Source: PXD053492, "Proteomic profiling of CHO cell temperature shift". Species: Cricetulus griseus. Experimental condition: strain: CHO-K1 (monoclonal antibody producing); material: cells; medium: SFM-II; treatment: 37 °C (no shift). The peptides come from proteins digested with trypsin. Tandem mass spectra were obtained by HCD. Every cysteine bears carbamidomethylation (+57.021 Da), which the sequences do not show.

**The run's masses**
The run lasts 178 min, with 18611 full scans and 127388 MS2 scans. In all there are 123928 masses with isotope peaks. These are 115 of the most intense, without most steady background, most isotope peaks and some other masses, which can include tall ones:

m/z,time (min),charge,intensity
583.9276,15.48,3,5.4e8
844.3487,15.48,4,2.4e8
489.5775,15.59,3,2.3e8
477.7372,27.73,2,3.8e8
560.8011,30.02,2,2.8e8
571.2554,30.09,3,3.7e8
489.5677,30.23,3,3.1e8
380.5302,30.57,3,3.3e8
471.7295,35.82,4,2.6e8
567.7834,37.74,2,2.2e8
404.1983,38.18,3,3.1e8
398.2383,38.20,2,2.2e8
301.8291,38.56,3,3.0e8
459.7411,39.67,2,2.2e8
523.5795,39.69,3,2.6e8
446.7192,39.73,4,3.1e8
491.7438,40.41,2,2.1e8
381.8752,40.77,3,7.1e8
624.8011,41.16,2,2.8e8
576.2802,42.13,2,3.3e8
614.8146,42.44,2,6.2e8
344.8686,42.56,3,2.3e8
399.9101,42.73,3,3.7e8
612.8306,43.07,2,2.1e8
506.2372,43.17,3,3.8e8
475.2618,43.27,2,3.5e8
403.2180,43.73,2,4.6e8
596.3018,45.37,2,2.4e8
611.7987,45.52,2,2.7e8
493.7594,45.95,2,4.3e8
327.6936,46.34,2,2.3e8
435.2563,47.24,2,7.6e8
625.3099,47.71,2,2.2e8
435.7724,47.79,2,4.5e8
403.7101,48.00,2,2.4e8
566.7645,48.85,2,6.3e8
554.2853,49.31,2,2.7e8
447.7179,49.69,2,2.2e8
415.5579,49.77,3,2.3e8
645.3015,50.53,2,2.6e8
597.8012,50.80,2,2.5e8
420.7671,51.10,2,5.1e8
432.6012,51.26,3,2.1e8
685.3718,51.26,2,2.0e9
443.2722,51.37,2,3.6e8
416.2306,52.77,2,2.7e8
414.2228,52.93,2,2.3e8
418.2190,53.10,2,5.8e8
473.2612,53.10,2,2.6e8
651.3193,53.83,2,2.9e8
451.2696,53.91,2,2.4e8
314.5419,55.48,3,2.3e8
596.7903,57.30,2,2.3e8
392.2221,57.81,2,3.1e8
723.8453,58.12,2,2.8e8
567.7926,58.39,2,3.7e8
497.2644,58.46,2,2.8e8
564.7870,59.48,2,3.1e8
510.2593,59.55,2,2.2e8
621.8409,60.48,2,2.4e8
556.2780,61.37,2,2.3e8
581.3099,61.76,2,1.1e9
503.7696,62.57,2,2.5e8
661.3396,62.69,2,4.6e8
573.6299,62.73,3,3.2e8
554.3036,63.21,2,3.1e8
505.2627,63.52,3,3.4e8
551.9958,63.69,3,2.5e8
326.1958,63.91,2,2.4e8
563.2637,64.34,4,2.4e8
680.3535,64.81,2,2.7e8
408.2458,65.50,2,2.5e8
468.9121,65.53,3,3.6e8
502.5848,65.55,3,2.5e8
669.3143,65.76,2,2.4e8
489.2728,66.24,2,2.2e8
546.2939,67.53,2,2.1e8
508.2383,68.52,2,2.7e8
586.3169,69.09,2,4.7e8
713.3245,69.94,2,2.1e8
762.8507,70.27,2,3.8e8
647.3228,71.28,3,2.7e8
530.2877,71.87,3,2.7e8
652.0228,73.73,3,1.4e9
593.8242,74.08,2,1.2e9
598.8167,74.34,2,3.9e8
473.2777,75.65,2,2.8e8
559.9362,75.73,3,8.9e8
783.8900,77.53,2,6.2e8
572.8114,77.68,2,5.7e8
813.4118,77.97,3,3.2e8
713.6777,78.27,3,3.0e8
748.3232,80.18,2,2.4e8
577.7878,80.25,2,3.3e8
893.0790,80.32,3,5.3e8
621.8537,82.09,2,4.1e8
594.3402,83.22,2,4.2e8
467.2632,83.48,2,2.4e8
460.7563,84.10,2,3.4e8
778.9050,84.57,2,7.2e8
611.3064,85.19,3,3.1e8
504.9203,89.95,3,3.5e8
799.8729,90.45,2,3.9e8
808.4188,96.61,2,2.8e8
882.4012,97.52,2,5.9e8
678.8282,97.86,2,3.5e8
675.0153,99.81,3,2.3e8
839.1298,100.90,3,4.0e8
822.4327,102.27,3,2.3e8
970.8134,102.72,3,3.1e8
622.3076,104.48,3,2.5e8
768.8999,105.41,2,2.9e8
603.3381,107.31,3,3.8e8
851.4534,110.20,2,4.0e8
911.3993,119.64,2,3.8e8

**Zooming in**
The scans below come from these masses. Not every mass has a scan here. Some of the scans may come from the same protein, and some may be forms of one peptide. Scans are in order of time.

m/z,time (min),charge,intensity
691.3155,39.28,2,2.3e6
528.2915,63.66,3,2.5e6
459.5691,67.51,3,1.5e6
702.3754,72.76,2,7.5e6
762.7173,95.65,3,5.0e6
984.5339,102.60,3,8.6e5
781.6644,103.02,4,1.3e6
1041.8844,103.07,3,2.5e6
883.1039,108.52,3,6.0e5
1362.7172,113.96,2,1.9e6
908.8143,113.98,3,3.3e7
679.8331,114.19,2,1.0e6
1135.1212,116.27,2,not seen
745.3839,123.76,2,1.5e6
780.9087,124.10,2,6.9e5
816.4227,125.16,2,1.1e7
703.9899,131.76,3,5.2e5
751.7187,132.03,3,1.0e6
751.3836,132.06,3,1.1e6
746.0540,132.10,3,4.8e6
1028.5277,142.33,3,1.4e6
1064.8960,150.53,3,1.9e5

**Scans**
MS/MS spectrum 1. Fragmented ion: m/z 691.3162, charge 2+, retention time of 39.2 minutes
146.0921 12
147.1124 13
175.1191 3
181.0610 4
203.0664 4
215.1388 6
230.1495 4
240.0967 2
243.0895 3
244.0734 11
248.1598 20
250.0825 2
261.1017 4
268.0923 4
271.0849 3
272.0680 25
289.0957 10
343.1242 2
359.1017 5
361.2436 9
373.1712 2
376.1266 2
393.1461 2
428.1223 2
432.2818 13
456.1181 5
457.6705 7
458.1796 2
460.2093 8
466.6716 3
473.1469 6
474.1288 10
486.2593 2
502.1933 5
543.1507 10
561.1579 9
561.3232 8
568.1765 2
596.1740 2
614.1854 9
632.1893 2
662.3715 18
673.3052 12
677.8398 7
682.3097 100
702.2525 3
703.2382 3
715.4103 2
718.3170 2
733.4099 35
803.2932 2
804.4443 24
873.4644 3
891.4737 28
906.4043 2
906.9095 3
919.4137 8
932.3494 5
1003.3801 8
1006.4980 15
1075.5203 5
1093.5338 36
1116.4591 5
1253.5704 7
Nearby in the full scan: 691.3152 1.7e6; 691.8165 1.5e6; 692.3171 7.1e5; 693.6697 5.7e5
Fragment ions:
* 147.1124 = y1
* 248.1598 = y2
* 361.2436 = y3
* 432.2818 = y4
* 561.3232 = y5
* 662.3715 = y6
* 733.4099 = y7
* 804.4443 = y8
* 891.4737 = y9
* 1006.4980 = y10
* 1093.5338 = y11
* 1253.5704 = y12
* 289.0957 = b2
* 376.1266 = b3
* 230.1495 = y2-H2O
* 873.4644 = y9-H2O
* 1075.5203 = y11-H2O
* 271.0849 = b2-H2O
* 272.0680 = b2-NH3
* 359.1017 = b3-NH3
* 473.1469 = b4-H2O
* 474.1288 = b4-NH3
* 561.1579 = b5-NH3
* 702.2525 = b7-H2O
* 703.2382 = b7-NH3
* 803.2932 = b8-H2O
* 1003.3801 = b10-H2O
* 1116.4591 = b11-H2O
* 261.1017 = a2
* 682.3097 = precursor-H2O^2
* 203.0664 = int. SD
* 215.1388 = int. LT
* 373.1712 = int. AATE
Matches: {"QCSDSAATEALTK": "confident, 99%"}

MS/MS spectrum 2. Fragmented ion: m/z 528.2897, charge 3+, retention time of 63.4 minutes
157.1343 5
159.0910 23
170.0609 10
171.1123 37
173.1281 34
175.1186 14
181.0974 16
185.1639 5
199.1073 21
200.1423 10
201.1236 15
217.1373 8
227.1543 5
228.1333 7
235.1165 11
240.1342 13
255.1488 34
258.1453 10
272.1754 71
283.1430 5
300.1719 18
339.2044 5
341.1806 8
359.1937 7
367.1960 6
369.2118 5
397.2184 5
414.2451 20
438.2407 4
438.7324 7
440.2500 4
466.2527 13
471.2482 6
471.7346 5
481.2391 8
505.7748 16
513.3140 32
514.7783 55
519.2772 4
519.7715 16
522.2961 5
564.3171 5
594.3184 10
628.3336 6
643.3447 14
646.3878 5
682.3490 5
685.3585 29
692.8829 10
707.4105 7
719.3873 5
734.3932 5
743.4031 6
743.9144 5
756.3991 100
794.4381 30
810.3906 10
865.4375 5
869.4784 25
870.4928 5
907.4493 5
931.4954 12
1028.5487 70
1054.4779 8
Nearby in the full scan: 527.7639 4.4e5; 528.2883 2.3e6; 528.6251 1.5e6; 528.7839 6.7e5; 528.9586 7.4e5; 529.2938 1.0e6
Fragment ions:
* 367.1960 = y3
* 481.2391 = y4
* 594.3184 = y5
* 707.4105 = y6
* 794.4381 = y7
* 931.4954 = y8
* 466.2527 = y8^2
* 1028.5487 = y9
* 514.7783 = y9^2
* 564.3171 = y10^2
* 643.3447 = y12^2
* 692.8829 = y13^2
* 743.4031 = y14^2
* 199.1073 = b2
* 369.2118 = b4
* 438.7324 = b9^2
* 505.7748 = y9-H2O^2
* 734.3932 = y14-H2O^2
* 181.0974 = b2-H2O
* 171.1123 = a2
* 240.1342 = int. VAS-H2O
* 258.1453 = int. VAS
* 359.1937 = int. TVAS
Matches: {"PTVASVPHSIINGYK": "confident, 99%"}

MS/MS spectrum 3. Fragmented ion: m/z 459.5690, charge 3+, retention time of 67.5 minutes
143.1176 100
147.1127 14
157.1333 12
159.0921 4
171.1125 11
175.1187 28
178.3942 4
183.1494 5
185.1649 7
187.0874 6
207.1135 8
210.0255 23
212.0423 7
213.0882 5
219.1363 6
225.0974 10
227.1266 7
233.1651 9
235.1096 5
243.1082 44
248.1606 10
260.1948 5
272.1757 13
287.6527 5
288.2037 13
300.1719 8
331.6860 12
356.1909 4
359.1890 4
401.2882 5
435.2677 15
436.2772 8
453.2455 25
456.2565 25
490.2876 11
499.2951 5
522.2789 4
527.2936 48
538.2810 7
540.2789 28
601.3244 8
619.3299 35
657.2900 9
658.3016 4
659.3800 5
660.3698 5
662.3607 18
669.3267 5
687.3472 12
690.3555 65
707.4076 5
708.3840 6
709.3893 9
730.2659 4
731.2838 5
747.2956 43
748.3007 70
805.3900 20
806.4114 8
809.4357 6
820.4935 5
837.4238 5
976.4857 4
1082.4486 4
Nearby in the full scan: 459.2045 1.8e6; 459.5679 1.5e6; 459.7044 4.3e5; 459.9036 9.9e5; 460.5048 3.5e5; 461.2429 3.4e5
Fragment ions:
* 243.1082 = y2
* 356.1909 = y3
* 453.2455 = y4
* 227.1266 = y4^2
* 540.2789 = y5
* 687.3472 = y6
* 456.2565 = b4
* 527.2936 = b5
* 690.3555 = b6
* 837.4238 = b7
* 225.0974 = y2-H2O
* 499.2951 = a5
* 662.3607 = a6
* 809.4357 = a7
Matches: {"IRADAYFSPIHS": "confident, 99%"}

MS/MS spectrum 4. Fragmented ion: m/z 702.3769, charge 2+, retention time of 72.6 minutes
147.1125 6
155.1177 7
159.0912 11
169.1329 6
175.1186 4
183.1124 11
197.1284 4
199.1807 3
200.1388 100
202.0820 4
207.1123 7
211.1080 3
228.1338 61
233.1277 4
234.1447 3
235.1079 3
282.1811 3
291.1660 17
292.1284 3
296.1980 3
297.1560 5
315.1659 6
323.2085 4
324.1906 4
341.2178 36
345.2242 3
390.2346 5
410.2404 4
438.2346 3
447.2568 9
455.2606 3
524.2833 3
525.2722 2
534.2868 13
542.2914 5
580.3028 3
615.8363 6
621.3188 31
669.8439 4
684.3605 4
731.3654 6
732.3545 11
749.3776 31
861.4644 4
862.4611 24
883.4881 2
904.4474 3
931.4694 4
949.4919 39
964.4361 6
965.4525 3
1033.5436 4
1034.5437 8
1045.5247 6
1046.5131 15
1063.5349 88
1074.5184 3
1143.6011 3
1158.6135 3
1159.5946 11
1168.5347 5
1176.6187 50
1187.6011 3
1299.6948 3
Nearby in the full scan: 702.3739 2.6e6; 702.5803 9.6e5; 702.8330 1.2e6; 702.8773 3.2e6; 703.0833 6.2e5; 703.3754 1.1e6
Fragment ions:
* 147.1125 = y1
* 234.1447 = y2
* 291.1660 = y3
* 390.2346 = y4
* 447.2568 = y5
* 534.2868 = y6
* 621.3188 = y7
* 749.3776 = y8
* 862.4611 = y9
* 949.4919 = y10
* 1063.5349 = y11
* 1176.6187 = y12
* 228.1338 = b2
* 341.2178 = b3
* 455.2606 = b4
* 542.2914 = b5
* 731.3654 = y8-H2O
* 732.3545 = y8-NH3
* 1045.5247 = y11-H2O
* 1046.5131 = y11-NH3
* 1158.6135 = y12-H2O
* 1159.5946 = y12-NH3
* 580.3028 = y12-NH3^2
* 211.1080 = b2-NH3
* 323.2085 = b3-H2O
* 324.1906 = b3-NH3
* 438.2346 = b4-NH3
* 524.2833 = b5-H2O
* 200.1388 = a2
* 202.0820 = int. NS
* 297.1560 = int. LNS-H2O
* 315.1659 = int. LNS
Matches: {"NLLNSLQSSGVGSK": "confident, 99%"}

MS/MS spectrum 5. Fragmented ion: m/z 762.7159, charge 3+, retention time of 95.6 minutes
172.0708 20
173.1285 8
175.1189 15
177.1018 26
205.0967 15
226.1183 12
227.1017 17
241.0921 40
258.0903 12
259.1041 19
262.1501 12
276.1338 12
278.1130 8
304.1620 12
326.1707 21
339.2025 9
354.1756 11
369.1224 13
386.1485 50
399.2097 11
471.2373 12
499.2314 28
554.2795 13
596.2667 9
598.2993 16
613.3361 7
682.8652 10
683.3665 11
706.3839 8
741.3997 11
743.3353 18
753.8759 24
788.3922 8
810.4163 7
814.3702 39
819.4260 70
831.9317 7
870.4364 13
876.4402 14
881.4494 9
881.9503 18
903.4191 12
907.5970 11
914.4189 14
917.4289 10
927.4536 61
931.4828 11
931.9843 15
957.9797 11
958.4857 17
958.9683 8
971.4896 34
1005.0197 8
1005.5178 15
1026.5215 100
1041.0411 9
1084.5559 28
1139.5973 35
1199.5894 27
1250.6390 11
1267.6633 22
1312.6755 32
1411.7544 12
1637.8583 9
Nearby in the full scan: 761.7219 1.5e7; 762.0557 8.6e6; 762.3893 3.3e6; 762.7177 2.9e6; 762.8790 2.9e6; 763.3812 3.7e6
Fragment ions:
* 175.1189 = y1
* 262.1501 = y2
* 399.2097 = y3
* 613.3361 = y5
* 741.3997 = y6
* 870.4364 = y7
* 971.4896 = y8
* 1084.5559 = y9
* 1199.5894 = y10
* 1312.6755 = y11
* 1411.7544 = y12
* 706.3839 = y12^2
* 1637.8583 = y14
* 819.4260 = y14^2
* 876.4402 = y15^2
* 957.9797 = y16^2
* 172.0708 = b2
* 259.1041 = b3
* 810.4163 = y14-H2O^2
* 1005.5178 = y17-H2O^2
* 241.0921 = b3-H2O
* 354.1756 = b4-H2O
* 326.1707 = int. PEV
* 554.2795 = int. PEVLD
* 958.4857 = y16^2 13C
Matches: {"NGSIYNPEVLDITEQTLHSR": "confident, 99%"}

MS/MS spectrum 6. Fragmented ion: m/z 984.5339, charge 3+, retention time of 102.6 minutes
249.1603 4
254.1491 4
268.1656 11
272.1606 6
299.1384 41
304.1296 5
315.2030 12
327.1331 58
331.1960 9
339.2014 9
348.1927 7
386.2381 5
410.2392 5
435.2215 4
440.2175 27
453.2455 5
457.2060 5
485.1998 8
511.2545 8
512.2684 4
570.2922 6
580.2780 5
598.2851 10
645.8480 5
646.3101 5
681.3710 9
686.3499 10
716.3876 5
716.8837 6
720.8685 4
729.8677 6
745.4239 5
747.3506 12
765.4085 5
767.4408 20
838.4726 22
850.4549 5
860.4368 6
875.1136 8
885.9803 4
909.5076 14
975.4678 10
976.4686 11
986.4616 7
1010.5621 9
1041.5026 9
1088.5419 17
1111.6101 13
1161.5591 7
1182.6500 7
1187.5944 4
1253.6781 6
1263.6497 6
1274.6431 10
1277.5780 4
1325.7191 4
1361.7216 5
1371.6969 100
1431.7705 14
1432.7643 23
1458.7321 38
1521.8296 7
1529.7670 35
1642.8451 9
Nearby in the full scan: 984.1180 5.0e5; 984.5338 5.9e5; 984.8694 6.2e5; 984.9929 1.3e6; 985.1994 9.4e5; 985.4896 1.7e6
Fragment ions:
* 315.2030 = y3
* 386.2381 = y4
* 767.4408 = y9
* 838.4726 = y10
* 909.5076 = y11
* 1010.5621 = y12
* 1111.6101 = y13
* 1182.6500 = y14
* 1253.6781 = y15
* 745.4239 = b7
* 1431.7705 = b15
* 716.3876 = b15^2
* 716.8837 = b15^2 13C
* 1432.7643 = b15 13C
Matches: {"VKAFLADPSAFAAAAPVAAATTAAPAAAAAPAK": "fairly confident, 90%"}
Further peaks fit a co-eluting peptide: YYIASPSVLDITAEDPSK (2+), giving b2 327.1331, y3 331.1960, b3 440.2175, b4 511.2545, b5 598.2851, y7 747.3506, y8 860.4368, y9 975.4678, y10 1088.5419, y12 1274.6431, y13 1371.6969, y14 1458.7321, y15 1529.7670, y16 1642.8451

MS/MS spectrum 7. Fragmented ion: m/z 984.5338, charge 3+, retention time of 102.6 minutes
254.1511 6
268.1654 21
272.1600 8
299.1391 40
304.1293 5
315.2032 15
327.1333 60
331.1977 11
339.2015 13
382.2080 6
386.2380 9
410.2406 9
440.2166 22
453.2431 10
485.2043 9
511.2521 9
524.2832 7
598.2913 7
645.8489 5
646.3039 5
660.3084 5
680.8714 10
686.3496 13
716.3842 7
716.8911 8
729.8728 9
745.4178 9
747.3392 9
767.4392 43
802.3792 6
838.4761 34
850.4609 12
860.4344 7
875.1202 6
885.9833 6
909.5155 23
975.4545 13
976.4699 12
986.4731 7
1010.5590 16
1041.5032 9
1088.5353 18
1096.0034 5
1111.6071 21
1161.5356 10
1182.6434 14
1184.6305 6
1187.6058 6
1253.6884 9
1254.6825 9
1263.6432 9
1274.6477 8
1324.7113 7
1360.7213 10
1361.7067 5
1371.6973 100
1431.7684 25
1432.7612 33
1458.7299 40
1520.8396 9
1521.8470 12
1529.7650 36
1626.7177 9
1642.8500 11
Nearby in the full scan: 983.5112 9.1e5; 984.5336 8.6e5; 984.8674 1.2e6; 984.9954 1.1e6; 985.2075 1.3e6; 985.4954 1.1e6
The same precursor as scan 6 and at about the same time. The peaks in common include that scan's y4, y9, y10, y11, y12, y13, y14 and y15.
Fragment ions:
* 315.2032 = y3
* 386.2380 = y4
* 767.4392 = y9
* 838.4761 = y10
* 909.5155 = y11
* 1010.5590 = y12
* 1111.6071 = y13
* 1182.6434 = y14
* 1253.6884 = y15
* 1324.7113 = y16
* 1520.8396 = y18
* 745.4178 = b7
* 1360.7213 = b14
* 680.8714 = b14^2
* 1431.7684 = b15
* 716.3842 = b15^2
* 268.1654 = int. APV
* 339.2015 = int. AAPV
* 382.2080 = int. PAAAA
* 410.2406 = int. PVAAA
* 453.2431 = int. PAAAAA
* 716.8911 = b15^2 13C
* 1254.6825 = y15 13C
* 1432.7612 = b15 13C
* 1521.8470 = y18 13C
Matches: {"VKAFLADPSAFAAAAPVAAATTAAPAAAAAPAK": "fairly confident, 90%"}
Further peaks fit a co-eluting peptide: YYIASPSVLDITAEDPSK (2+), giving b2 327.1333, y3 331.1977, b3 440.2166, b4 511.2521, y6 646.3039, y8 860.4344, y9 975.4545, y11 1187.6058, y12 1274.6477, y13 1371.6973, y14 1458.7299, y15 1529.7650, y16 1642.8500

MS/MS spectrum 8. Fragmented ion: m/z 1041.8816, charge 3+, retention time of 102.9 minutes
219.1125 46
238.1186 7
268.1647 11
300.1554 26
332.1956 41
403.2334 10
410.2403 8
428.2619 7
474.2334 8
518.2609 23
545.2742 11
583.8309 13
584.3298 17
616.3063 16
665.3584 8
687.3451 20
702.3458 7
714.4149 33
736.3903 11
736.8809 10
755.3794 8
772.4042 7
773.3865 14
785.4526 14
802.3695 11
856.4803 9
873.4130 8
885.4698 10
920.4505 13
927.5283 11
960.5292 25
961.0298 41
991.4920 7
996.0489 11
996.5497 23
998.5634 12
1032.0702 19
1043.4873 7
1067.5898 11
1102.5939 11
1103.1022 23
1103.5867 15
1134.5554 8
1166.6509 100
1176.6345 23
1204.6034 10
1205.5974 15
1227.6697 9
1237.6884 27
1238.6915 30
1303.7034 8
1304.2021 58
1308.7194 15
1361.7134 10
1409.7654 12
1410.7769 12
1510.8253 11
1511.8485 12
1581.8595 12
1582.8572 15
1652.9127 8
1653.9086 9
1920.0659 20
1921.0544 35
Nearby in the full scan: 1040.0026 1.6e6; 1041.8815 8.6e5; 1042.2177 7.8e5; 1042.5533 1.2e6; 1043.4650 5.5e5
Fragment ions:
* 714.4149 = y7
* 785.4526 = y8
* 856.4803 = y9
* 927.5283 = y10
* 998.5634 = y11
* 1166.6509 = y13
* 583.8309 = y13^2
* 1237.6884 = y14
* 1308.7194 = y15
* 1409.7654 = y16
* 1510.8253 = y17
* 1581.8595 = y18
* 1652.9127 = y19
* 1920.0659 = y22
* 960.5292 = y22^2
* 996.0489 = y23^2
* 1102.5939 = y26^2
* 1303.7034 = y30^2
* 219.1125 = b2
* 332.1956 = b3
* 403.2334 = b4
* 518.2609 = b5
* 702.3458 = b7
* 773.3865 = b8
* 920.4505 = b9
* 991.4920 = b10
* 1204.6034 = b13
* 755.3794 = b8-H2O
* 268.1647 = int. APV
* 300.1554 = int. LAD
* 410.2403 = int. PVAAA
* 474.2334 = int. PSAFA
* 545.2742 = int. PSAFAA
* 584.3298 = y13^2 13C
* 961.0298 = y22^2 13C
* 996.5497 = y23^2 13C
* 1103.1022 = y26^2 13C
* 1238.6915 = y14 13C
* 1410.7769 = y16 13C
* 1582.8572 = y18 13C
* 1653.9086 = y19 13C
* 1921.0544 = y22 13C
Matches: {"AFLADPSAFAAAAPVAAATTAAPAAAAAPAKAEAK": "confident, 99%"}

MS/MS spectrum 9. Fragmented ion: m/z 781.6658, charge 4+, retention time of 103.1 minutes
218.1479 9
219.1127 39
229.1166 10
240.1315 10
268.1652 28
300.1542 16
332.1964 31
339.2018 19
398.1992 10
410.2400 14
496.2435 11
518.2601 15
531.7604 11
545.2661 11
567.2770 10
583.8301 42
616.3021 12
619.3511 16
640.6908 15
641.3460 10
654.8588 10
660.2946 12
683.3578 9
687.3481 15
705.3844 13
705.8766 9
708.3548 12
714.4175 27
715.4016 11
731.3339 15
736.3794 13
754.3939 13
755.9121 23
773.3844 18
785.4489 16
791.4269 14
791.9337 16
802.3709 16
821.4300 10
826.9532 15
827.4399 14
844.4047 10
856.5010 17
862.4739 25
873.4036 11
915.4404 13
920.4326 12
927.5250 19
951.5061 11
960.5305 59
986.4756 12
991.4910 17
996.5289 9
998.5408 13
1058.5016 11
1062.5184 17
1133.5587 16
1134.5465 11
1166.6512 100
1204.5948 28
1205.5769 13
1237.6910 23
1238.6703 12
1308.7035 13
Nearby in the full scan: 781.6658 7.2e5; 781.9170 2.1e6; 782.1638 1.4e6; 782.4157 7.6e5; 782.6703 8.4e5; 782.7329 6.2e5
The same neutral mass as scan 8, in a different charge state and at about the same time. Recurring here: that scan's y7, y8, y10, y13, y13^2, y14, y15 and y22^2.
Fragment ions:
* 218.1479 = y2
* 714.4175 = y7
* 785.4489 = y8
* 856.5010 = y9
* 927.5250 = y10
* 1166.6512 = y13
* 583.8301 = y13^2
* 1237.6910 = y14
* 619.3511 = y14^2
* 1308.7035 = y15
* 654.8588 = y15^2
* 705.3844 = y16^2
* 755.9121 = y17^2
* 791.4269 = y18^2
* 826.9532 = y19^2
* 862.4739 = y20^2
* 960.5305 = y22^2
* 640.6908 = y22^3
* 219.1127 = b2
* 332.1964 = b3
* 518.2601 = b5
* 773.3844 = b8
* 991.4910 = b10
* 1062.5184 = b11
* 1133.5587 = b12
* 1204.5948 = b13
* 268.1652 = int. APV
* 300.1542 = int. LAD
* 339.2018 = int. AAPV
* 410.2400 = int. PVAAA
* 791.9337 = y18^2 13C
Matches: {"AFLADPSAFAAAAPVAAATTAAPAAAAAPAKAEAK": "confident, 99%"}

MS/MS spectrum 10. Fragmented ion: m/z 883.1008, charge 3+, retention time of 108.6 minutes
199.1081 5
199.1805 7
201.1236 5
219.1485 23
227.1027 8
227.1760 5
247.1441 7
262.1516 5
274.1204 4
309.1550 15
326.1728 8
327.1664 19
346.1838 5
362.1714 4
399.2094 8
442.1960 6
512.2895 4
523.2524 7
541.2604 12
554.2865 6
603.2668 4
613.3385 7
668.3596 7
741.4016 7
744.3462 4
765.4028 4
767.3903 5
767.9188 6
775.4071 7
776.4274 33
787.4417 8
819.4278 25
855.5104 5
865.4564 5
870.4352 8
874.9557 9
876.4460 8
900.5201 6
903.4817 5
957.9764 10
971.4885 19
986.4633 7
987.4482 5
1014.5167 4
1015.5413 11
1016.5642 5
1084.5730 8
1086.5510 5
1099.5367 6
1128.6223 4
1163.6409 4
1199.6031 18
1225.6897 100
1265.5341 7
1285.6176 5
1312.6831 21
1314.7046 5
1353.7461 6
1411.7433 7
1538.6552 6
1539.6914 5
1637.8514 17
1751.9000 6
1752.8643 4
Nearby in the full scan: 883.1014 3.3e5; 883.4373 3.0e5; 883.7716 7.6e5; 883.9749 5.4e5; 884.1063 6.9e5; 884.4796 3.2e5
Against scan 5, the neutral mass is about 361.15 Da heavier. The peaks in common include that scan's y9, y10, y11, y12, y14, y14^2, y15^2 and y16^2.
Fragment ions:
* 262.1516 = y2
* 399.2094 = y3
* 512.2895 = y4
* 613.3385 = y5
* 741.4016 = y6
* 870.4352 = y7
* 971.4885 = y8
* 1084.5730 = y9
* 1199.6031 = y10
* 1312.6831 = y11
* 1411.7433 = y12
* 1637.8514 = y14
* 819.4278 = y14^2
* 1751.9000 = y15
* 876.4460 = y15^2
* 957.9764 = y16^2
* 1014.5167 = y17^2
* 1086.5510 = y19^2
* 247.1441 = b2
* 362.1714 = b3
* 219.1485 = a2
* 326.1728 = int. PEV
Matches: {"VFDNGSIYNPEVLDITEQTLHSR": "confident, 99%"}

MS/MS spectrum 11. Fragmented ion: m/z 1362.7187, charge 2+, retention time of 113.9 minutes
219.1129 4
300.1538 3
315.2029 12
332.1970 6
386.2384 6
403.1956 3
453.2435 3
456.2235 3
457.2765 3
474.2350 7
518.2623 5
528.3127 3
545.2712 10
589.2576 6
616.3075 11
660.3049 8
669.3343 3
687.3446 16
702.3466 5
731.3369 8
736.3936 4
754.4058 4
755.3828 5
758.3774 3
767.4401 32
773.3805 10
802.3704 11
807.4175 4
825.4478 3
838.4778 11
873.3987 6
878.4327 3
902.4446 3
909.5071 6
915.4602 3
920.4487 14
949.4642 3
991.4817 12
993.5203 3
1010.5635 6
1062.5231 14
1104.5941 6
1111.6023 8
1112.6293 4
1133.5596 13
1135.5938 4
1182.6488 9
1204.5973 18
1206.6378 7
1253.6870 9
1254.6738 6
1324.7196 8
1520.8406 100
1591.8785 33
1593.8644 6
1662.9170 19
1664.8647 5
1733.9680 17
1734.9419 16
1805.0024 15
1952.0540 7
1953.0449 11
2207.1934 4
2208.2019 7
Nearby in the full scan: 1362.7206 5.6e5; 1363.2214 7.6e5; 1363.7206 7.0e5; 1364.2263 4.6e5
Against scan 7, the neutral mass is about 227.16 Da lighter. Shared peaks include that scan's y10, y11, y12, y13, y14, y15, y16 and y18. Moved by the same mass: that scan's b7 to 518.2623 (b5 here), b14 to 1133.5596 (b12 here), b15 to 1204.5973 (b13 here).
Fragment ions:
* 315.2029 = y3
* 386.2384 = y4
* 457.2765 = y5
* 528.3127 = y6
* 767.4401 = y9
* 838.4778 = y10
* 909.5071 = y11
* 1010.5635 = y12
* 1111.6023 = y13
* 1182.6488 = y14
* 1253.6870 = y15
* 1324.7196 = y16
* 1520.8406 = y18
* 1591.8785 = y19
* 1662.9170 = y20
* 1733.9680 = y21
* 1805.0024 = y22
* 1952.0540 = y23
* 2207.1934 = y26
* 219.1129 = b2
* 332.1970 = b3
* 518.2623 = b5
* 702.3466 = b7
* 773.3805 = b8
* 920.4487 = b9
* 991.4817 = b10
* 1062.5231 = b11
* 1133.5596 = b12
* 1204.5973 = b13
* 902.4446 = b9-H2O
* 300.1538 = int. LAD
* 403.1956 = int. PSAF
* 453.2435 = int. PAAAAA
* 474.2350 = int. PSAFA
* 545.2712 = int. PSAFAA
* 1953.0449 = y23 13C
* 2208.2019 = y26 13C
Matches: {"AFLADPSAFAAAAPVAAATTAAPAAAAAPAK": "confident, 99%"}

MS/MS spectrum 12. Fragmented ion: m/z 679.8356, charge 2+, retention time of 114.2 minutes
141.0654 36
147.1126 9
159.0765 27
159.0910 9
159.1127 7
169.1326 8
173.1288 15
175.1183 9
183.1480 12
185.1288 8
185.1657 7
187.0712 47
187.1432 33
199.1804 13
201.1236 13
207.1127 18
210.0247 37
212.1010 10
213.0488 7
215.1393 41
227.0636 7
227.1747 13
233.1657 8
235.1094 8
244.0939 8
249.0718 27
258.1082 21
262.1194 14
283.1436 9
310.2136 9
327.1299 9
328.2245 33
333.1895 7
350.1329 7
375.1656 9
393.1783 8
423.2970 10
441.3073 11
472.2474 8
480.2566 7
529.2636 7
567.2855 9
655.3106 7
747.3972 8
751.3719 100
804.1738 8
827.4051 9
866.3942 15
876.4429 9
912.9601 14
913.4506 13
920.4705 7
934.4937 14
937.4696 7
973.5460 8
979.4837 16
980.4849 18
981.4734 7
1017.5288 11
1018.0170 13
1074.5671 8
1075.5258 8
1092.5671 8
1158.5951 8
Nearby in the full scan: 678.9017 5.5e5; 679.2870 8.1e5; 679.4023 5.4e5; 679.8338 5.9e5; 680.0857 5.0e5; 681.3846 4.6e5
Fragment ions:
* 175.1183 = y1
* 333.1895 = y3
* 480.2566 = y4
* 567.2855 = y5
* 751.3719 = y7
* 866.3942 = y8
* 979.4837 = y9
* 1092.5671 = y10
* 1074.5671 = y10-H2O
* 393.1783 = int. SFTG
* 980.4849 = y9 13C
Matches: {"EHLLDPSSFTGR": "confident, 98%"}

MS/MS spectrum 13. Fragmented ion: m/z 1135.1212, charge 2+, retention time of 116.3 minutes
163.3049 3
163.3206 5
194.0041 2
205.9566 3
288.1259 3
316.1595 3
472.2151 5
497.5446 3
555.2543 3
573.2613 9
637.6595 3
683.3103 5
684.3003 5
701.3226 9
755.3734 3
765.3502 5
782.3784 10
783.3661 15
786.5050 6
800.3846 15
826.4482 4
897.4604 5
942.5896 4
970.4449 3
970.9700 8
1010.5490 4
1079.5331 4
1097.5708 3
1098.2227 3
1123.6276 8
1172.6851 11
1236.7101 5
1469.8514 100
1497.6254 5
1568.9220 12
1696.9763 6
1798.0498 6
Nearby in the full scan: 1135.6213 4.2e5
Fragment ions:
* 786.5050 = y8
* 942.5896 = y10
* 1172.6851 = y12
* 1469.8514 = y15
* 1568.9220 = y16
* 1696.9763 = y17
* 1798.0498 = y18
* 472.2151 = b5
* 573.2613 = b6
* 701.3226 = b7
* 800.3846 = b8
* 1097.5708 = b11
* 555.2543 = b6-H2O
* 683.3103 = b7-H2O
* 684.3003 = b7-NH3
* 782.3784 = b8-H2O
* 783.3661 = b8-NH3
* 1079.5331 = b11-H2O
Matches: {"AASQNTQVPTVTEGVAAALLLSK": "fairly confident, 90%"}

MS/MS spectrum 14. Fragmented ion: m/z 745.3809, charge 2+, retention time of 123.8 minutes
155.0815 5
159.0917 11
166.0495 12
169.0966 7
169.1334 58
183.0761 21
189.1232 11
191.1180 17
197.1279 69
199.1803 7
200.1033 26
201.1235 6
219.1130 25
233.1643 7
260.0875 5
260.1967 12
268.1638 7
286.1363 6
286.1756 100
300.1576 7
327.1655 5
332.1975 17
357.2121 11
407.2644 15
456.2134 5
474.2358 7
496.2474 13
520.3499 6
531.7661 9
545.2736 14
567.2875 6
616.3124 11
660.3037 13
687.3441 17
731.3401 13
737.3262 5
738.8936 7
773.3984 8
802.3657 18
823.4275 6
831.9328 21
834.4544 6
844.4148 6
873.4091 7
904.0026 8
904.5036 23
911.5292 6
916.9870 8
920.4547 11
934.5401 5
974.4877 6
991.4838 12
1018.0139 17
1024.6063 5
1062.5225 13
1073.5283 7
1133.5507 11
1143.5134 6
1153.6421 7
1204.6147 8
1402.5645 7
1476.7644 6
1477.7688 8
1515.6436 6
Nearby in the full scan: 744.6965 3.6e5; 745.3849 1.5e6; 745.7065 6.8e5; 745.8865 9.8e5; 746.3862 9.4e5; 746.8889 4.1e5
Against scan 11, the neutral mass is about 1234.68 Da lighter. Shared peaks include that scan's b2, b3, b9, b10, b11, b12 and b13. Shifted by that mass: that scan's y19 to 357.2121 (y4 here).
Fragment ions:
* 189.1232 = y2
* 286.1756 = y3
* 357.2121 = y4
* 219.1130 = b2
* 332.1975 = b3
* 920.4547 = b9
* 991.4838 = b10
* 1062.5225 = b11
* 1133.5507 = b12
* 1204.6147 = b13
* 268.1638 = y3-H2O
* 191.1180 = a2
* 300.1576 = int. LAD
* 474.2358 = int. PSAFA
* 545.2736 = int. PSAFAA
Matches: {"AFLADPSAFAAAAPVA": "confident, 99%"}

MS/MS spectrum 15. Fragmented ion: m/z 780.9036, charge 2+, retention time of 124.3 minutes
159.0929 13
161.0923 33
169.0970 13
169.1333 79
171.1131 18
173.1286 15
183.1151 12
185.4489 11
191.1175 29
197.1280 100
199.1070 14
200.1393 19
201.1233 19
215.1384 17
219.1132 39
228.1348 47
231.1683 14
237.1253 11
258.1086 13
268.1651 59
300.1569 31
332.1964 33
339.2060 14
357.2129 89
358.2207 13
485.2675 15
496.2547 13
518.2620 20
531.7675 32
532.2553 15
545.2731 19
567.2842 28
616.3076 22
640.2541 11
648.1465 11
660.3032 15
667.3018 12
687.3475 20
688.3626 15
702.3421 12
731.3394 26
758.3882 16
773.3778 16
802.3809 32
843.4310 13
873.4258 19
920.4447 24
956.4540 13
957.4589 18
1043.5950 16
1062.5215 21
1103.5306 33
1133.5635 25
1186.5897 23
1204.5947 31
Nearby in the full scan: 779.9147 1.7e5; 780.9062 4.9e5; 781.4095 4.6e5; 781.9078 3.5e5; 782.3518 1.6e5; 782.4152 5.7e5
Against scan 14, the neutral mass is about 71.05 Da heavier. The peaks in common include that scan's b2, b3, b9, b11, b12 and b13. Moved by the same mass: scan 14's y3 to 357.2129 (y4 here).
Fragment ions:
* 161.0923 = y2
* 357.2129 = y4
* 219.1132 = b2
* 332.1964 = b3
* 518.2620 = b5
* 702.3421 = b7
* 773.3778 = b8
* 920.4447 = b9
* 1062.5215 = b11
* 1133.5635 = b12
* 1204.5947 = b13
* 1186.5897 = b13-H2O
* 191.1175 = a2
* 268.1651 = int. APV
* 300.1569 = int. LAD
* 545.2731 = int. PSAFAA
Matches: {"AFLADPSAFAAAAPVAA": "confident, 99%"}

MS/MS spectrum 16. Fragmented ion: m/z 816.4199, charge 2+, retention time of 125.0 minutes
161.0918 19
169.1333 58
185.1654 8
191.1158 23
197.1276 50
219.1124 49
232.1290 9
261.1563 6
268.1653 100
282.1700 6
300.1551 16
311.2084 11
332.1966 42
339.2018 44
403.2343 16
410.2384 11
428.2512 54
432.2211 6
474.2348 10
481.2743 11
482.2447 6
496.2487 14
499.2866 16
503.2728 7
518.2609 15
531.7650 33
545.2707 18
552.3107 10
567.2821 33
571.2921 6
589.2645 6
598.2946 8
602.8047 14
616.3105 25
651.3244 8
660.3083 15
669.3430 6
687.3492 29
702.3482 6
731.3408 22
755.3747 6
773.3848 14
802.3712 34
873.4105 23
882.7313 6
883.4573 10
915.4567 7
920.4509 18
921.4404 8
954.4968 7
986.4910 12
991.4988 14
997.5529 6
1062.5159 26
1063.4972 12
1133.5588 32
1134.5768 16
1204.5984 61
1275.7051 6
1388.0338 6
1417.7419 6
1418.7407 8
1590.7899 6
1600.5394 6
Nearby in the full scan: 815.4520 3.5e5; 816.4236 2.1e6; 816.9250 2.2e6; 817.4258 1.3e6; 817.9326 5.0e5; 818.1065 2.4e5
Against scan 15, the neutral mass is about 71.03 Da heavier. Recurring here: that scan's b5, b7, b8, b9, b11, b12, b13 and y2. Moved by the same mass: scan 15's y4 to 428.2512 (y5 here).
Fragment ions:
* 161.0918 = y2
* 232.1290 = y3
* 428.2512 = y5
* 499.2866 = y6
* 219.1124 = b2
* 332.1966 = b3
* 403.2343 = b4
* 518.2609 = b5
* 702.3482 = b7
* 773.3848 = b8
* 920.4509 = b9
* 1062.5159 = b11
* 1133.5588 = b12
* 1204.5984 = b13
* 755.3747 = b8-H2O
* 191.1158 = a2
* 268.1653 = int. APV
* 300.1551 = int. LAD
* 339.2018 = int. AAPV
* 474.2348 = int. PSAFA
* 545.2707 = int. PSAFAA
Matches: {"AFLADPSAFAAAAPVAAA": "confident, 99%"}

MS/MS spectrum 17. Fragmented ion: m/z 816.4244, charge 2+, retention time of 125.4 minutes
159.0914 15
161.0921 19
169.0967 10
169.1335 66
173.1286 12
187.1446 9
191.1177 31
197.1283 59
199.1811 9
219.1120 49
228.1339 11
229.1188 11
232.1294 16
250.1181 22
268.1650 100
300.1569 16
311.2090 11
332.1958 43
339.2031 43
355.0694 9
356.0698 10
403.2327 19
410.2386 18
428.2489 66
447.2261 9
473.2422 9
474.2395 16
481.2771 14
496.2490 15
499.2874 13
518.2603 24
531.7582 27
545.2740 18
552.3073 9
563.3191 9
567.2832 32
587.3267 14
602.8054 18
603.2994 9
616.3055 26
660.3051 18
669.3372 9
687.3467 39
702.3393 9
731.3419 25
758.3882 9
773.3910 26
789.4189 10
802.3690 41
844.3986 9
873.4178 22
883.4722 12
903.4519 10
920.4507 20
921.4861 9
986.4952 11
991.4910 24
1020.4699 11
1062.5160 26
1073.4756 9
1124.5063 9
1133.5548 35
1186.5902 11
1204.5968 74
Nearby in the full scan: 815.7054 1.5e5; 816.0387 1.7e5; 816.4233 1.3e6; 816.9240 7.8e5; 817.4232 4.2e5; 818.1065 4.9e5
Same precursor as scan 16 and at about the same time. Shared peaks include scan 16's b9, b11, b12, b13, y2, y3, y5 and y6.
Fragment ions:
* 161.0921 = y2
* 232.1294 = y3
* 428.2489 = y5
* 499.2874 = y6
* 219.1120 = b2
* 332.1958 = b3
* 403.2327 = b4
* 518.2603 = b5
* 702.3393 = b7
* 773.3910 = b8
* 920.4507 = b9
* 991.4910 = b10
* 1062.5160 = b11
* 1133.5548 = b12
* 1204.5968 = b13
* 1186.5902 = b13-H2O
* 191.1177 = a2
* 268.1650 = int. APV
* 300.1569 = int. LAD
* 339.2031 = int. AAPV
* 447.2261 = int. FLAD
* 545.2740 = int. PSAFAA
Matches: {"AFLADPSAFAAAAPVAAA": "confident, 99%"}

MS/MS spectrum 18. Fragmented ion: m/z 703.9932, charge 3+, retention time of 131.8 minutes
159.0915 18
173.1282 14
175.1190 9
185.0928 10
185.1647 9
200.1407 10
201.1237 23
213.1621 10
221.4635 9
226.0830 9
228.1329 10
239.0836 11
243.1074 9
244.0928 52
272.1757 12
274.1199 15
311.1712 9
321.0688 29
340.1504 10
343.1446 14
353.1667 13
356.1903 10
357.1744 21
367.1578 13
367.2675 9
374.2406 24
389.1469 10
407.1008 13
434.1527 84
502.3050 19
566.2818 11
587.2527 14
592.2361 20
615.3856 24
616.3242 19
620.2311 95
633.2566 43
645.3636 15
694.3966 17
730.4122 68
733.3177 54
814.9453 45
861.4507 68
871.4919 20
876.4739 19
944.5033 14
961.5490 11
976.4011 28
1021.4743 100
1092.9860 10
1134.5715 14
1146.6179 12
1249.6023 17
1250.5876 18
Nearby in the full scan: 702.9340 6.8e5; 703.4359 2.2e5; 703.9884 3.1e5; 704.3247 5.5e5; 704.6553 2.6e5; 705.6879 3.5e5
Fragment ions:
* 374.2406 = y3
* 502.3050 = y4
* 615.3856 = y5
* 730.4122 = y6
* 861.4507 = y7
* 1021.4743 = y8
* 1134.5715 = y9
* 1249.6023 = y10
* 321.0688 = b2
* 434.1527 = b3
* 620.2311 = b4
* 733.3177 = b5
* 976.4011 = b7
* 592.2361 = a4
* 200.1407 = int. NL-CO
* 228.1329 = int. NL
* 243.1074 = int. QN
* 244.0928 = int. QD
* 389.1469 = int. DLC
* 159.0915 = Imm-W
Matches: {"CCLWIQDLCMDLQNLK": "fairly confident, 90%"}

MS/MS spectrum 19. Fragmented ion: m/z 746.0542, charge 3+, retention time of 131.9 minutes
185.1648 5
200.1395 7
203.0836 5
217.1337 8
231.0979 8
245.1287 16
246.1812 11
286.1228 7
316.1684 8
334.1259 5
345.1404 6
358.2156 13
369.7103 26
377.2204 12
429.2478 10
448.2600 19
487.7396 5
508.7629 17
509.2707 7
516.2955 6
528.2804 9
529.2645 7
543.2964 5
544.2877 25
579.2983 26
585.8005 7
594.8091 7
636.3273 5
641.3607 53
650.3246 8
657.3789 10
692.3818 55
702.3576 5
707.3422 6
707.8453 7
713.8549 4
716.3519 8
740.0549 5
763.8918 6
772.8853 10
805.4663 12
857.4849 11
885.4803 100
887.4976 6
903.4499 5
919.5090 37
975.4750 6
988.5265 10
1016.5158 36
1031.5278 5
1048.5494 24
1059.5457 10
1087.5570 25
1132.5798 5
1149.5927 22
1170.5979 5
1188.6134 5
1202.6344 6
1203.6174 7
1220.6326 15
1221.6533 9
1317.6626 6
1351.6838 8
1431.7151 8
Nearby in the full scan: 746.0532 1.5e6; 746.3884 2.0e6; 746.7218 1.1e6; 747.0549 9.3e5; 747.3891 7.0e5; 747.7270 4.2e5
Fragment ions:
* 246.1812 = y2
* 377.2204 = y3
* 448.2600 = y4
* 579.2983 = y5
* 692.3818 = y6
* 805.4663 = y7
* 919.5090 = y8
* 1048.5494 = y9
* 1149.5927 = y10
* 1220.6326 = y11
* 1351.6838 = y12
* 528.2804 = b4
* 641.3607 = b5
* 369.7103 = b6^2
* 885.4803 = b7
* 1016.5158 = b8
* 508.7629 = b8^2
* 1087.5570 = b9
* 544.2877 = b9^2
* 1188.6134 = b10
* 594.8091 = b10^2
* 1317.6626 = b11
* 1431.7151 = b12
* 716.3519 = b12^2
* 772.8853 = b13^2
* 1031.5278 = y9-NH3
* 1132.5798 = y10-NH3
* 1202.6344 = y11-H2O
* 1203.6174 = y11-NH3
* 975.4750 = y17-NH3^2
* 1170.5979 = b10-H2O
* 585.8005 = b10-H2O^2
* 650.3246 = b11-H2O^2
* 707.3422 = b12-H2O^2
* 707.8453 = b12-NH3^2
* 763.8918 = b13-H2O^2
* 857.4849 = a7
* 988.5265 = a8
* 740.0549 = precursor-H2O^3
* 203.0836 = int. MA
* 217.1337 = int. PF-CO
* 231.0979 = int. TE
* 245.1287 = int. PF
* 316.1684 = int. IMA
* 334.1259 = int. MAM
* 345.1404 = int. TEN
* 358.2156 = int. IIM
Matches: {"IREELPFMATENIIMAMVK": "confident, 99%"}

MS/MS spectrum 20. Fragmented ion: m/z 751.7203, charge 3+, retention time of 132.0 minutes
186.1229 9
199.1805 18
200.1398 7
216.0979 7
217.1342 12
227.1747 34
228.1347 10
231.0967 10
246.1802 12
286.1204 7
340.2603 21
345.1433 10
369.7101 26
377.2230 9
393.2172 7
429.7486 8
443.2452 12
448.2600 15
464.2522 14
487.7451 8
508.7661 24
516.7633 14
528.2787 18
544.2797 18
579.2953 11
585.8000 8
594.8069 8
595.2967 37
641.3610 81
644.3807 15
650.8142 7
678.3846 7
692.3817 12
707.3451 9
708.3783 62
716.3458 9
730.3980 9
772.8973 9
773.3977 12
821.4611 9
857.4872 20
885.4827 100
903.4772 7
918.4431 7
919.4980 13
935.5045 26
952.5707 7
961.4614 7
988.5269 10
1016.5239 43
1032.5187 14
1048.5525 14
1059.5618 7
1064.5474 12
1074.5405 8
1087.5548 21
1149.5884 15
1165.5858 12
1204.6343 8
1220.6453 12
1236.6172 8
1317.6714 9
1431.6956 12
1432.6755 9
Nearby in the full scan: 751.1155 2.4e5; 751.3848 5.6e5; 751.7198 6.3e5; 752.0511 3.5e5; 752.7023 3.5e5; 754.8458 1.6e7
Fragment ions:
* 246.1802 = y2
* 393.2172 = y3
* 464.2522 = y4
* 595.2967 = y5
* 708.3783 = y6
* 821.4611 = y7
* 935.5045 = y8
* 1064.5474 = y9
* 1165.5858 = y10
* 1236.6172 = y11
* 528.2787 = b4
* 641.3610 = b5
* 369.7101 = b6^2
* 885.4827 = b7
* 443.2452 = b7^2
* 1016.5239 = b8
* 508.7661 = b8^2
* 1087.5548 = b9
* 544.2797 = b9^2
* 594.8069 = b10^2
* 1431.6956 = b12
* 716.3458 = b12^2
* 772.8973 = b13^2
* 644.3807 = y6-CH4SO
* 585.8000 = b10-H2O^2
* 650.8142 = b11-NH3^2
* 707.3451 = b12-H2O^2
* 857.4872 = a7
* 988.5269 = a8
* 1059.5618 = a9
* 199.1805 = int. II-CO
* 200.1398 = int. NI-CO
* 227.1747 = int. II
* 228.1347 = int. NI
* 231.0967 = int. TE
* 345.1433 = int. TEN
* 773.3977 = b13^2 13C
Matches: {"IREELPFMATENIIMAM[+15.9949]VK selected as M+1": "leaning, 80%", "IREELPFMATENIIM[+15.9949]AMVK selected as M+1": "doubtful, 20%"}
The site of the modification is ambiguous.

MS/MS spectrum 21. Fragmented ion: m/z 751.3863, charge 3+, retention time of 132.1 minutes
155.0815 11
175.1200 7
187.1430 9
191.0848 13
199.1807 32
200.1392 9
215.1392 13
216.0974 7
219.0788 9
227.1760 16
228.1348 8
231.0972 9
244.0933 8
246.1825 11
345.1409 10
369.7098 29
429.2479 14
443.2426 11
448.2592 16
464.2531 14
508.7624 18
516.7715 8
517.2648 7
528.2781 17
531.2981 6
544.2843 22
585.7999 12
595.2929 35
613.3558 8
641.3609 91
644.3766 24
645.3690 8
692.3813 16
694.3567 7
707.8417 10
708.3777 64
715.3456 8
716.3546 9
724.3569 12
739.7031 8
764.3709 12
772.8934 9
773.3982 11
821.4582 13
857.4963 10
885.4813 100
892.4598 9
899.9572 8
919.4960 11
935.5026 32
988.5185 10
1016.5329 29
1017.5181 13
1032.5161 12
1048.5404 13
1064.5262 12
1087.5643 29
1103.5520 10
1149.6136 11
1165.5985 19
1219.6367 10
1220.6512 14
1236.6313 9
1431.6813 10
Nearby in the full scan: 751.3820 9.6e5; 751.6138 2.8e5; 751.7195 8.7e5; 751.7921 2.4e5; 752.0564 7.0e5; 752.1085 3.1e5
Compared with scan 19, the neutral mass is about 16.00 Da heavier. The peaks in common include that scan's b7, b8, b8^2, b9, b9^2, b12^2, b13^2 and y2. Moved by the same mass: that scan's y4 to 464.2531, y5 to 595.2929, y6 to 708.3777, y7 to 821.4582, y8 to 935.5026.
Fragment ions:
* 246.1825 = y2
* 464.2531 = y4
* 595.2929 = y5
* 708.3777 = y6
* 821.4582 = y7
* 935.5026 = y8
* 1165.5985 = y10
* 1236.6313 = y11
* 528.2781 = b4
* 641.3609 = b5
* 369.7098 = b6^2
* 885.4813 = b7
* 443.2426 = b7^2
* 1016.5329 = b8
* 508.7624 = b8^2
* 1087.5643 = b9
* 544.2843 = b9^2
* 1431.6813 = b12
* 716.3546 = b12^2
* 772.8934 = b13^2
* 531.2981 = y5-CH4SO
* 644.3766 = y6-CH4SO
* 585.7999 = b10-H2O^2
* 707.8417 = b12-NH3^2
* 764.3709 = b13-NH3^2
* 191.0848 = int. AM[+15.9949]-CO
* 199.1807 = int. II-CO
* 200.1392 = int. NI-CO
* 216.0974 = int. EN-CO
* 219.0788 = int. AM[+15.9949]
* 227.1760 = int. II
* 228.1348 = int. NI
* 231.0972 = int. TE
* 244.0933 = int. EN
* 345.1409 = int. TEN
* 773.3982 = b13^2 13C
Matches: {"IREELPFMATENIIMAM[+15.9949]VK": "fairly confident, 85%", "IREELPFMATENIIM[+15.9949]AMVK": "doubtful, 15%"}
The site of the modification is ambiguous.

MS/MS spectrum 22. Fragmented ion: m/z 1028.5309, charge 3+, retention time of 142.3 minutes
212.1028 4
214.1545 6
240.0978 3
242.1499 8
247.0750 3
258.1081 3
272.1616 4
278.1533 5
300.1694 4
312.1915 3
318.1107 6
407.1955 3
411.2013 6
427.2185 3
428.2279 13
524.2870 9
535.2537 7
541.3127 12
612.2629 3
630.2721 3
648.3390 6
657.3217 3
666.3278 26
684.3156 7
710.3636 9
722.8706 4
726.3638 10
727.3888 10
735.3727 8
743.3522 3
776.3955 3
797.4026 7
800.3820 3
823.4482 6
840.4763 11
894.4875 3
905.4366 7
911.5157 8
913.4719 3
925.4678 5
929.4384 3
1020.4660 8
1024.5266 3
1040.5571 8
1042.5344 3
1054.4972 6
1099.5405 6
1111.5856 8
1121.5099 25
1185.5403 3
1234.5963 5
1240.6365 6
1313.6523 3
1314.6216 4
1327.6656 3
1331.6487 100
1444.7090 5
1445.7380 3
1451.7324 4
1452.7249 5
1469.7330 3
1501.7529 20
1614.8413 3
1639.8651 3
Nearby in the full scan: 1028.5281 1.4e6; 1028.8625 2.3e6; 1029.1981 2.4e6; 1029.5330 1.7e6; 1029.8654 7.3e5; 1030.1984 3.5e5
Fragment ions:
* 278.1533 = y2
* 407.1955 = y3
* 535.2537 = y4
* 648.3390 = y5
* 776.3955 = y6
* 905.4366 = y7
* 1020.4660 = y8
* 1121.5099 = y9
* 1234.5963 = y10
* 1331.6487 = y11
* 666.3278 = y11^2
* 722.8706 = y12^2
* 1501.7529 = y13
* 1614.8413 = y14
* 242.1499 = b2
* 428.2279 = b3
* 541.3127 = b4
* 727.3888 = b5
* 840.4763 = b6
* 911.5157 = b7
* 1040.5571 = b8
* 1111.5856 = b9
* 1240.6365 = b10
* 1469.7330 = b12
* 1314.6216 = y11-NH3
* 657.3217 = y11-H2O^2
* 913.4719 = y16-H2O^2
* 411.2013 = b3-NH3
* 524.2870 = b4-NH3
* 710.3636 = b5-NH3
* 823.4482 = b6-NH3
* 894.4875 = b7-NH3
* 1451.7324 = b12-H2O
* 1452.7249 = b12-NH3
* 214.1545 = a2
* 240.0978 = int. EQ-H2O
* 258.1081 = int. EQ
* 272.1616 = int. TLG
* 300.1694 = int. LW
* 312.1915 = int. PIT
* 427.2185 = int. PITD
* 684.3156 = int. PITDEQ
Matches: {"QLWLWLAEAEQTLGLPITDEQIQEMK": "confident, 99%"}

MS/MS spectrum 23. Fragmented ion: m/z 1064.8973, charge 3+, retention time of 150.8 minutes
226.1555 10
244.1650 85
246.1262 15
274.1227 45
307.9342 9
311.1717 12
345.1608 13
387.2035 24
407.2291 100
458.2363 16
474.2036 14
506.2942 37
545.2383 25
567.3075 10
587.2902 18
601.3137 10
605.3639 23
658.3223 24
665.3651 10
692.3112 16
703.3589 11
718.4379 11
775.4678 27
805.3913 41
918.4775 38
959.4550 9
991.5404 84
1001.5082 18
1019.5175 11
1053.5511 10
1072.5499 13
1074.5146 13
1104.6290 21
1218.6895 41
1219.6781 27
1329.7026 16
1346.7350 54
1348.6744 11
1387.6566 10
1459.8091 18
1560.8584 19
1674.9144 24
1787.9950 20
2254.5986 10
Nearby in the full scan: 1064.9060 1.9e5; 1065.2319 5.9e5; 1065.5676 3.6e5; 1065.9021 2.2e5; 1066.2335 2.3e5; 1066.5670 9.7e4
Fragment ions:
* 244.1650 = y2
* 407.2291 = y3
* 506.2942 = y4
* 605.3639 = y5
* 718.4379 = y6
* 775.4678 = y7
* 991.5404 = y9
* 1104.6290 = y10
* 1218.6895 = y11
* 1346.7350 = y12
* 1459.8091 = y13
* 1560.8584 = y14
* 1674.9144 = y15
* 1787.9950 = y16
* 274.1227 = b2
* 387.2035 = b3
* 458.2363 = b4
* 587.2902 = b5
* 658.3223 = b6
* 805.3913 = b7
* 918.4775 = b8
* 1019.5175 = b9
* 226.1555 = y2-H2O
* 1329.7026 = y12-NH3
* 665.3651 = y12-NH3^2
* 1001.5082 = b9-H2O
* 1072.5499 = b10-H2O
* 246.1262 = a2
* 345.1608 = int. CLA
* 474.2036 = int. CLAE
Matches: {"ICLAEAFLTADTVLNTLQNISEGLVVYPK": "confident, 99%"}

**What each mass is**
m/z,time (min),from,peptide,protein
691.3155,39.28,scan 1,QCSDSAATEALTK,Translational activator GCN1-like protein (A0A061I4X0)
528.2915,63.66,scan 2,PTVASVPHSIINGYK,Translational activator GCN1-like protein (A0A061I4X0)
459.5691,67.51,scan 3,IRADAYFSPIHS,ADSL
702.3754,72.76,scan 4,NLLNSLQSSGVGSK,Translational activator GCN1-like protein (A0A061I4X0)
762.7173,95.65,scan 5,NGSIYNPEVLDITEQTLHSR,Translational activator GCN1-like protein (A0A061I4X0)
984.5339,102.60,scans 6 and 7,VKAFLADPSAFAAAAPVAAATTAAPAAAAAPAK,Translational activator GCN1-like protein (A0A061I4X0)
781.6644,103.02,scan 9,AFLADPSAFAAAAPVAAATTAAPAAAAAPAKAEAK,Translational activator GCN1-like protein (A0A061I4X0)
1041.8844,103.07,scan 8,AFLADPSAFAAAAPVAAATTAAPAAAAAPAKAEAK,Translational activator GCN1-like protein (A0A061I4X0)
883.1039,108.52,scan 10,VFDNGSIYNPEVLDITEQTLHSR,Translational activator GCN1-like protein (A0A061I4X0)
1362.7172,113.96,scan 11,AFLADPSAFAAAAPVAAATTAAPAAAAAPAK,Translational activator GCN1-like protein (A0A061I4X0)
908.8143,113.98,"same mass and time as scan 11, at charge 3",AFLADPSAFAAAAPVAAATTAAPAAAAAPAK,Translational activator GCN1-like protein (A0A061I4X0)
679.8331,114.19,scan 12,EHLLDPSSFTGR,ADSL
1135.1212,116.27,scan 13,AASQNTQVPTVTEGVAAALLLSK,Translational activator GCN1-like protein (A0A061I4X0)
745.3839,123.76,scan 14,AFLADPSAFAAAAPVA,Translational activator GCN1-like protein (A0A061I4X0)
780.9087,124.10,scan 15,AFLADPSAFAAAAPVAA,Translational activator GCN1-like protein (A0A061I4X0)
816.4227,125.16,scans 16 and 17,AFLADPSAFAAAAPVAAA,Translational activator GCN1-like protein (A0A061I4X0)
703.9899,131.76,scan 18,CCLWIQDLCMDLQNLK,ADSL
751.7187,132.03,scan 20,IREELPFMATENIIMAM[+15.9949]VK selected as M+1 (site uncertain),ADSL
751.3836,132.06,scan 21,IREELPFMATENIIMAM[+15.9949]VK (site uncertain),ADSL
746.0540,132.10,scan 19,IREELPFMATENIIMAMVK,ADSL
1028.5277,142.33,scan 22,QLWLWLAEAEQTLGLPITDEQIQEMK,ADSL
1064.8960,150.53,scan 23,ICLAEAFLTADTVLNTLQNISEGLVVYPK,ADSL

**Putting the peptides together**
- Scans 1, 2, 4, 5, 6, 7, 8, 9, 10, 11, 13, 14, 15, 16 and 17: 12 peptides of Translational activator GCN1-like protein (H671_4g13390, A0A061I4X0). These scans cover residues 16-38, 67-81, 100-136, 223-236, 472-484 and 620-642 of its 2654 residues.
- Scans 3, 12, 18, 19, 20, 21, 22 and 23: 6 peptides of Adenylosuccinate lyase (ADSL, D0UZH8). These scans cover residues 41-66, 172-187, 339-367, 373-391, 427-438 and 441-452 of its 484 residues.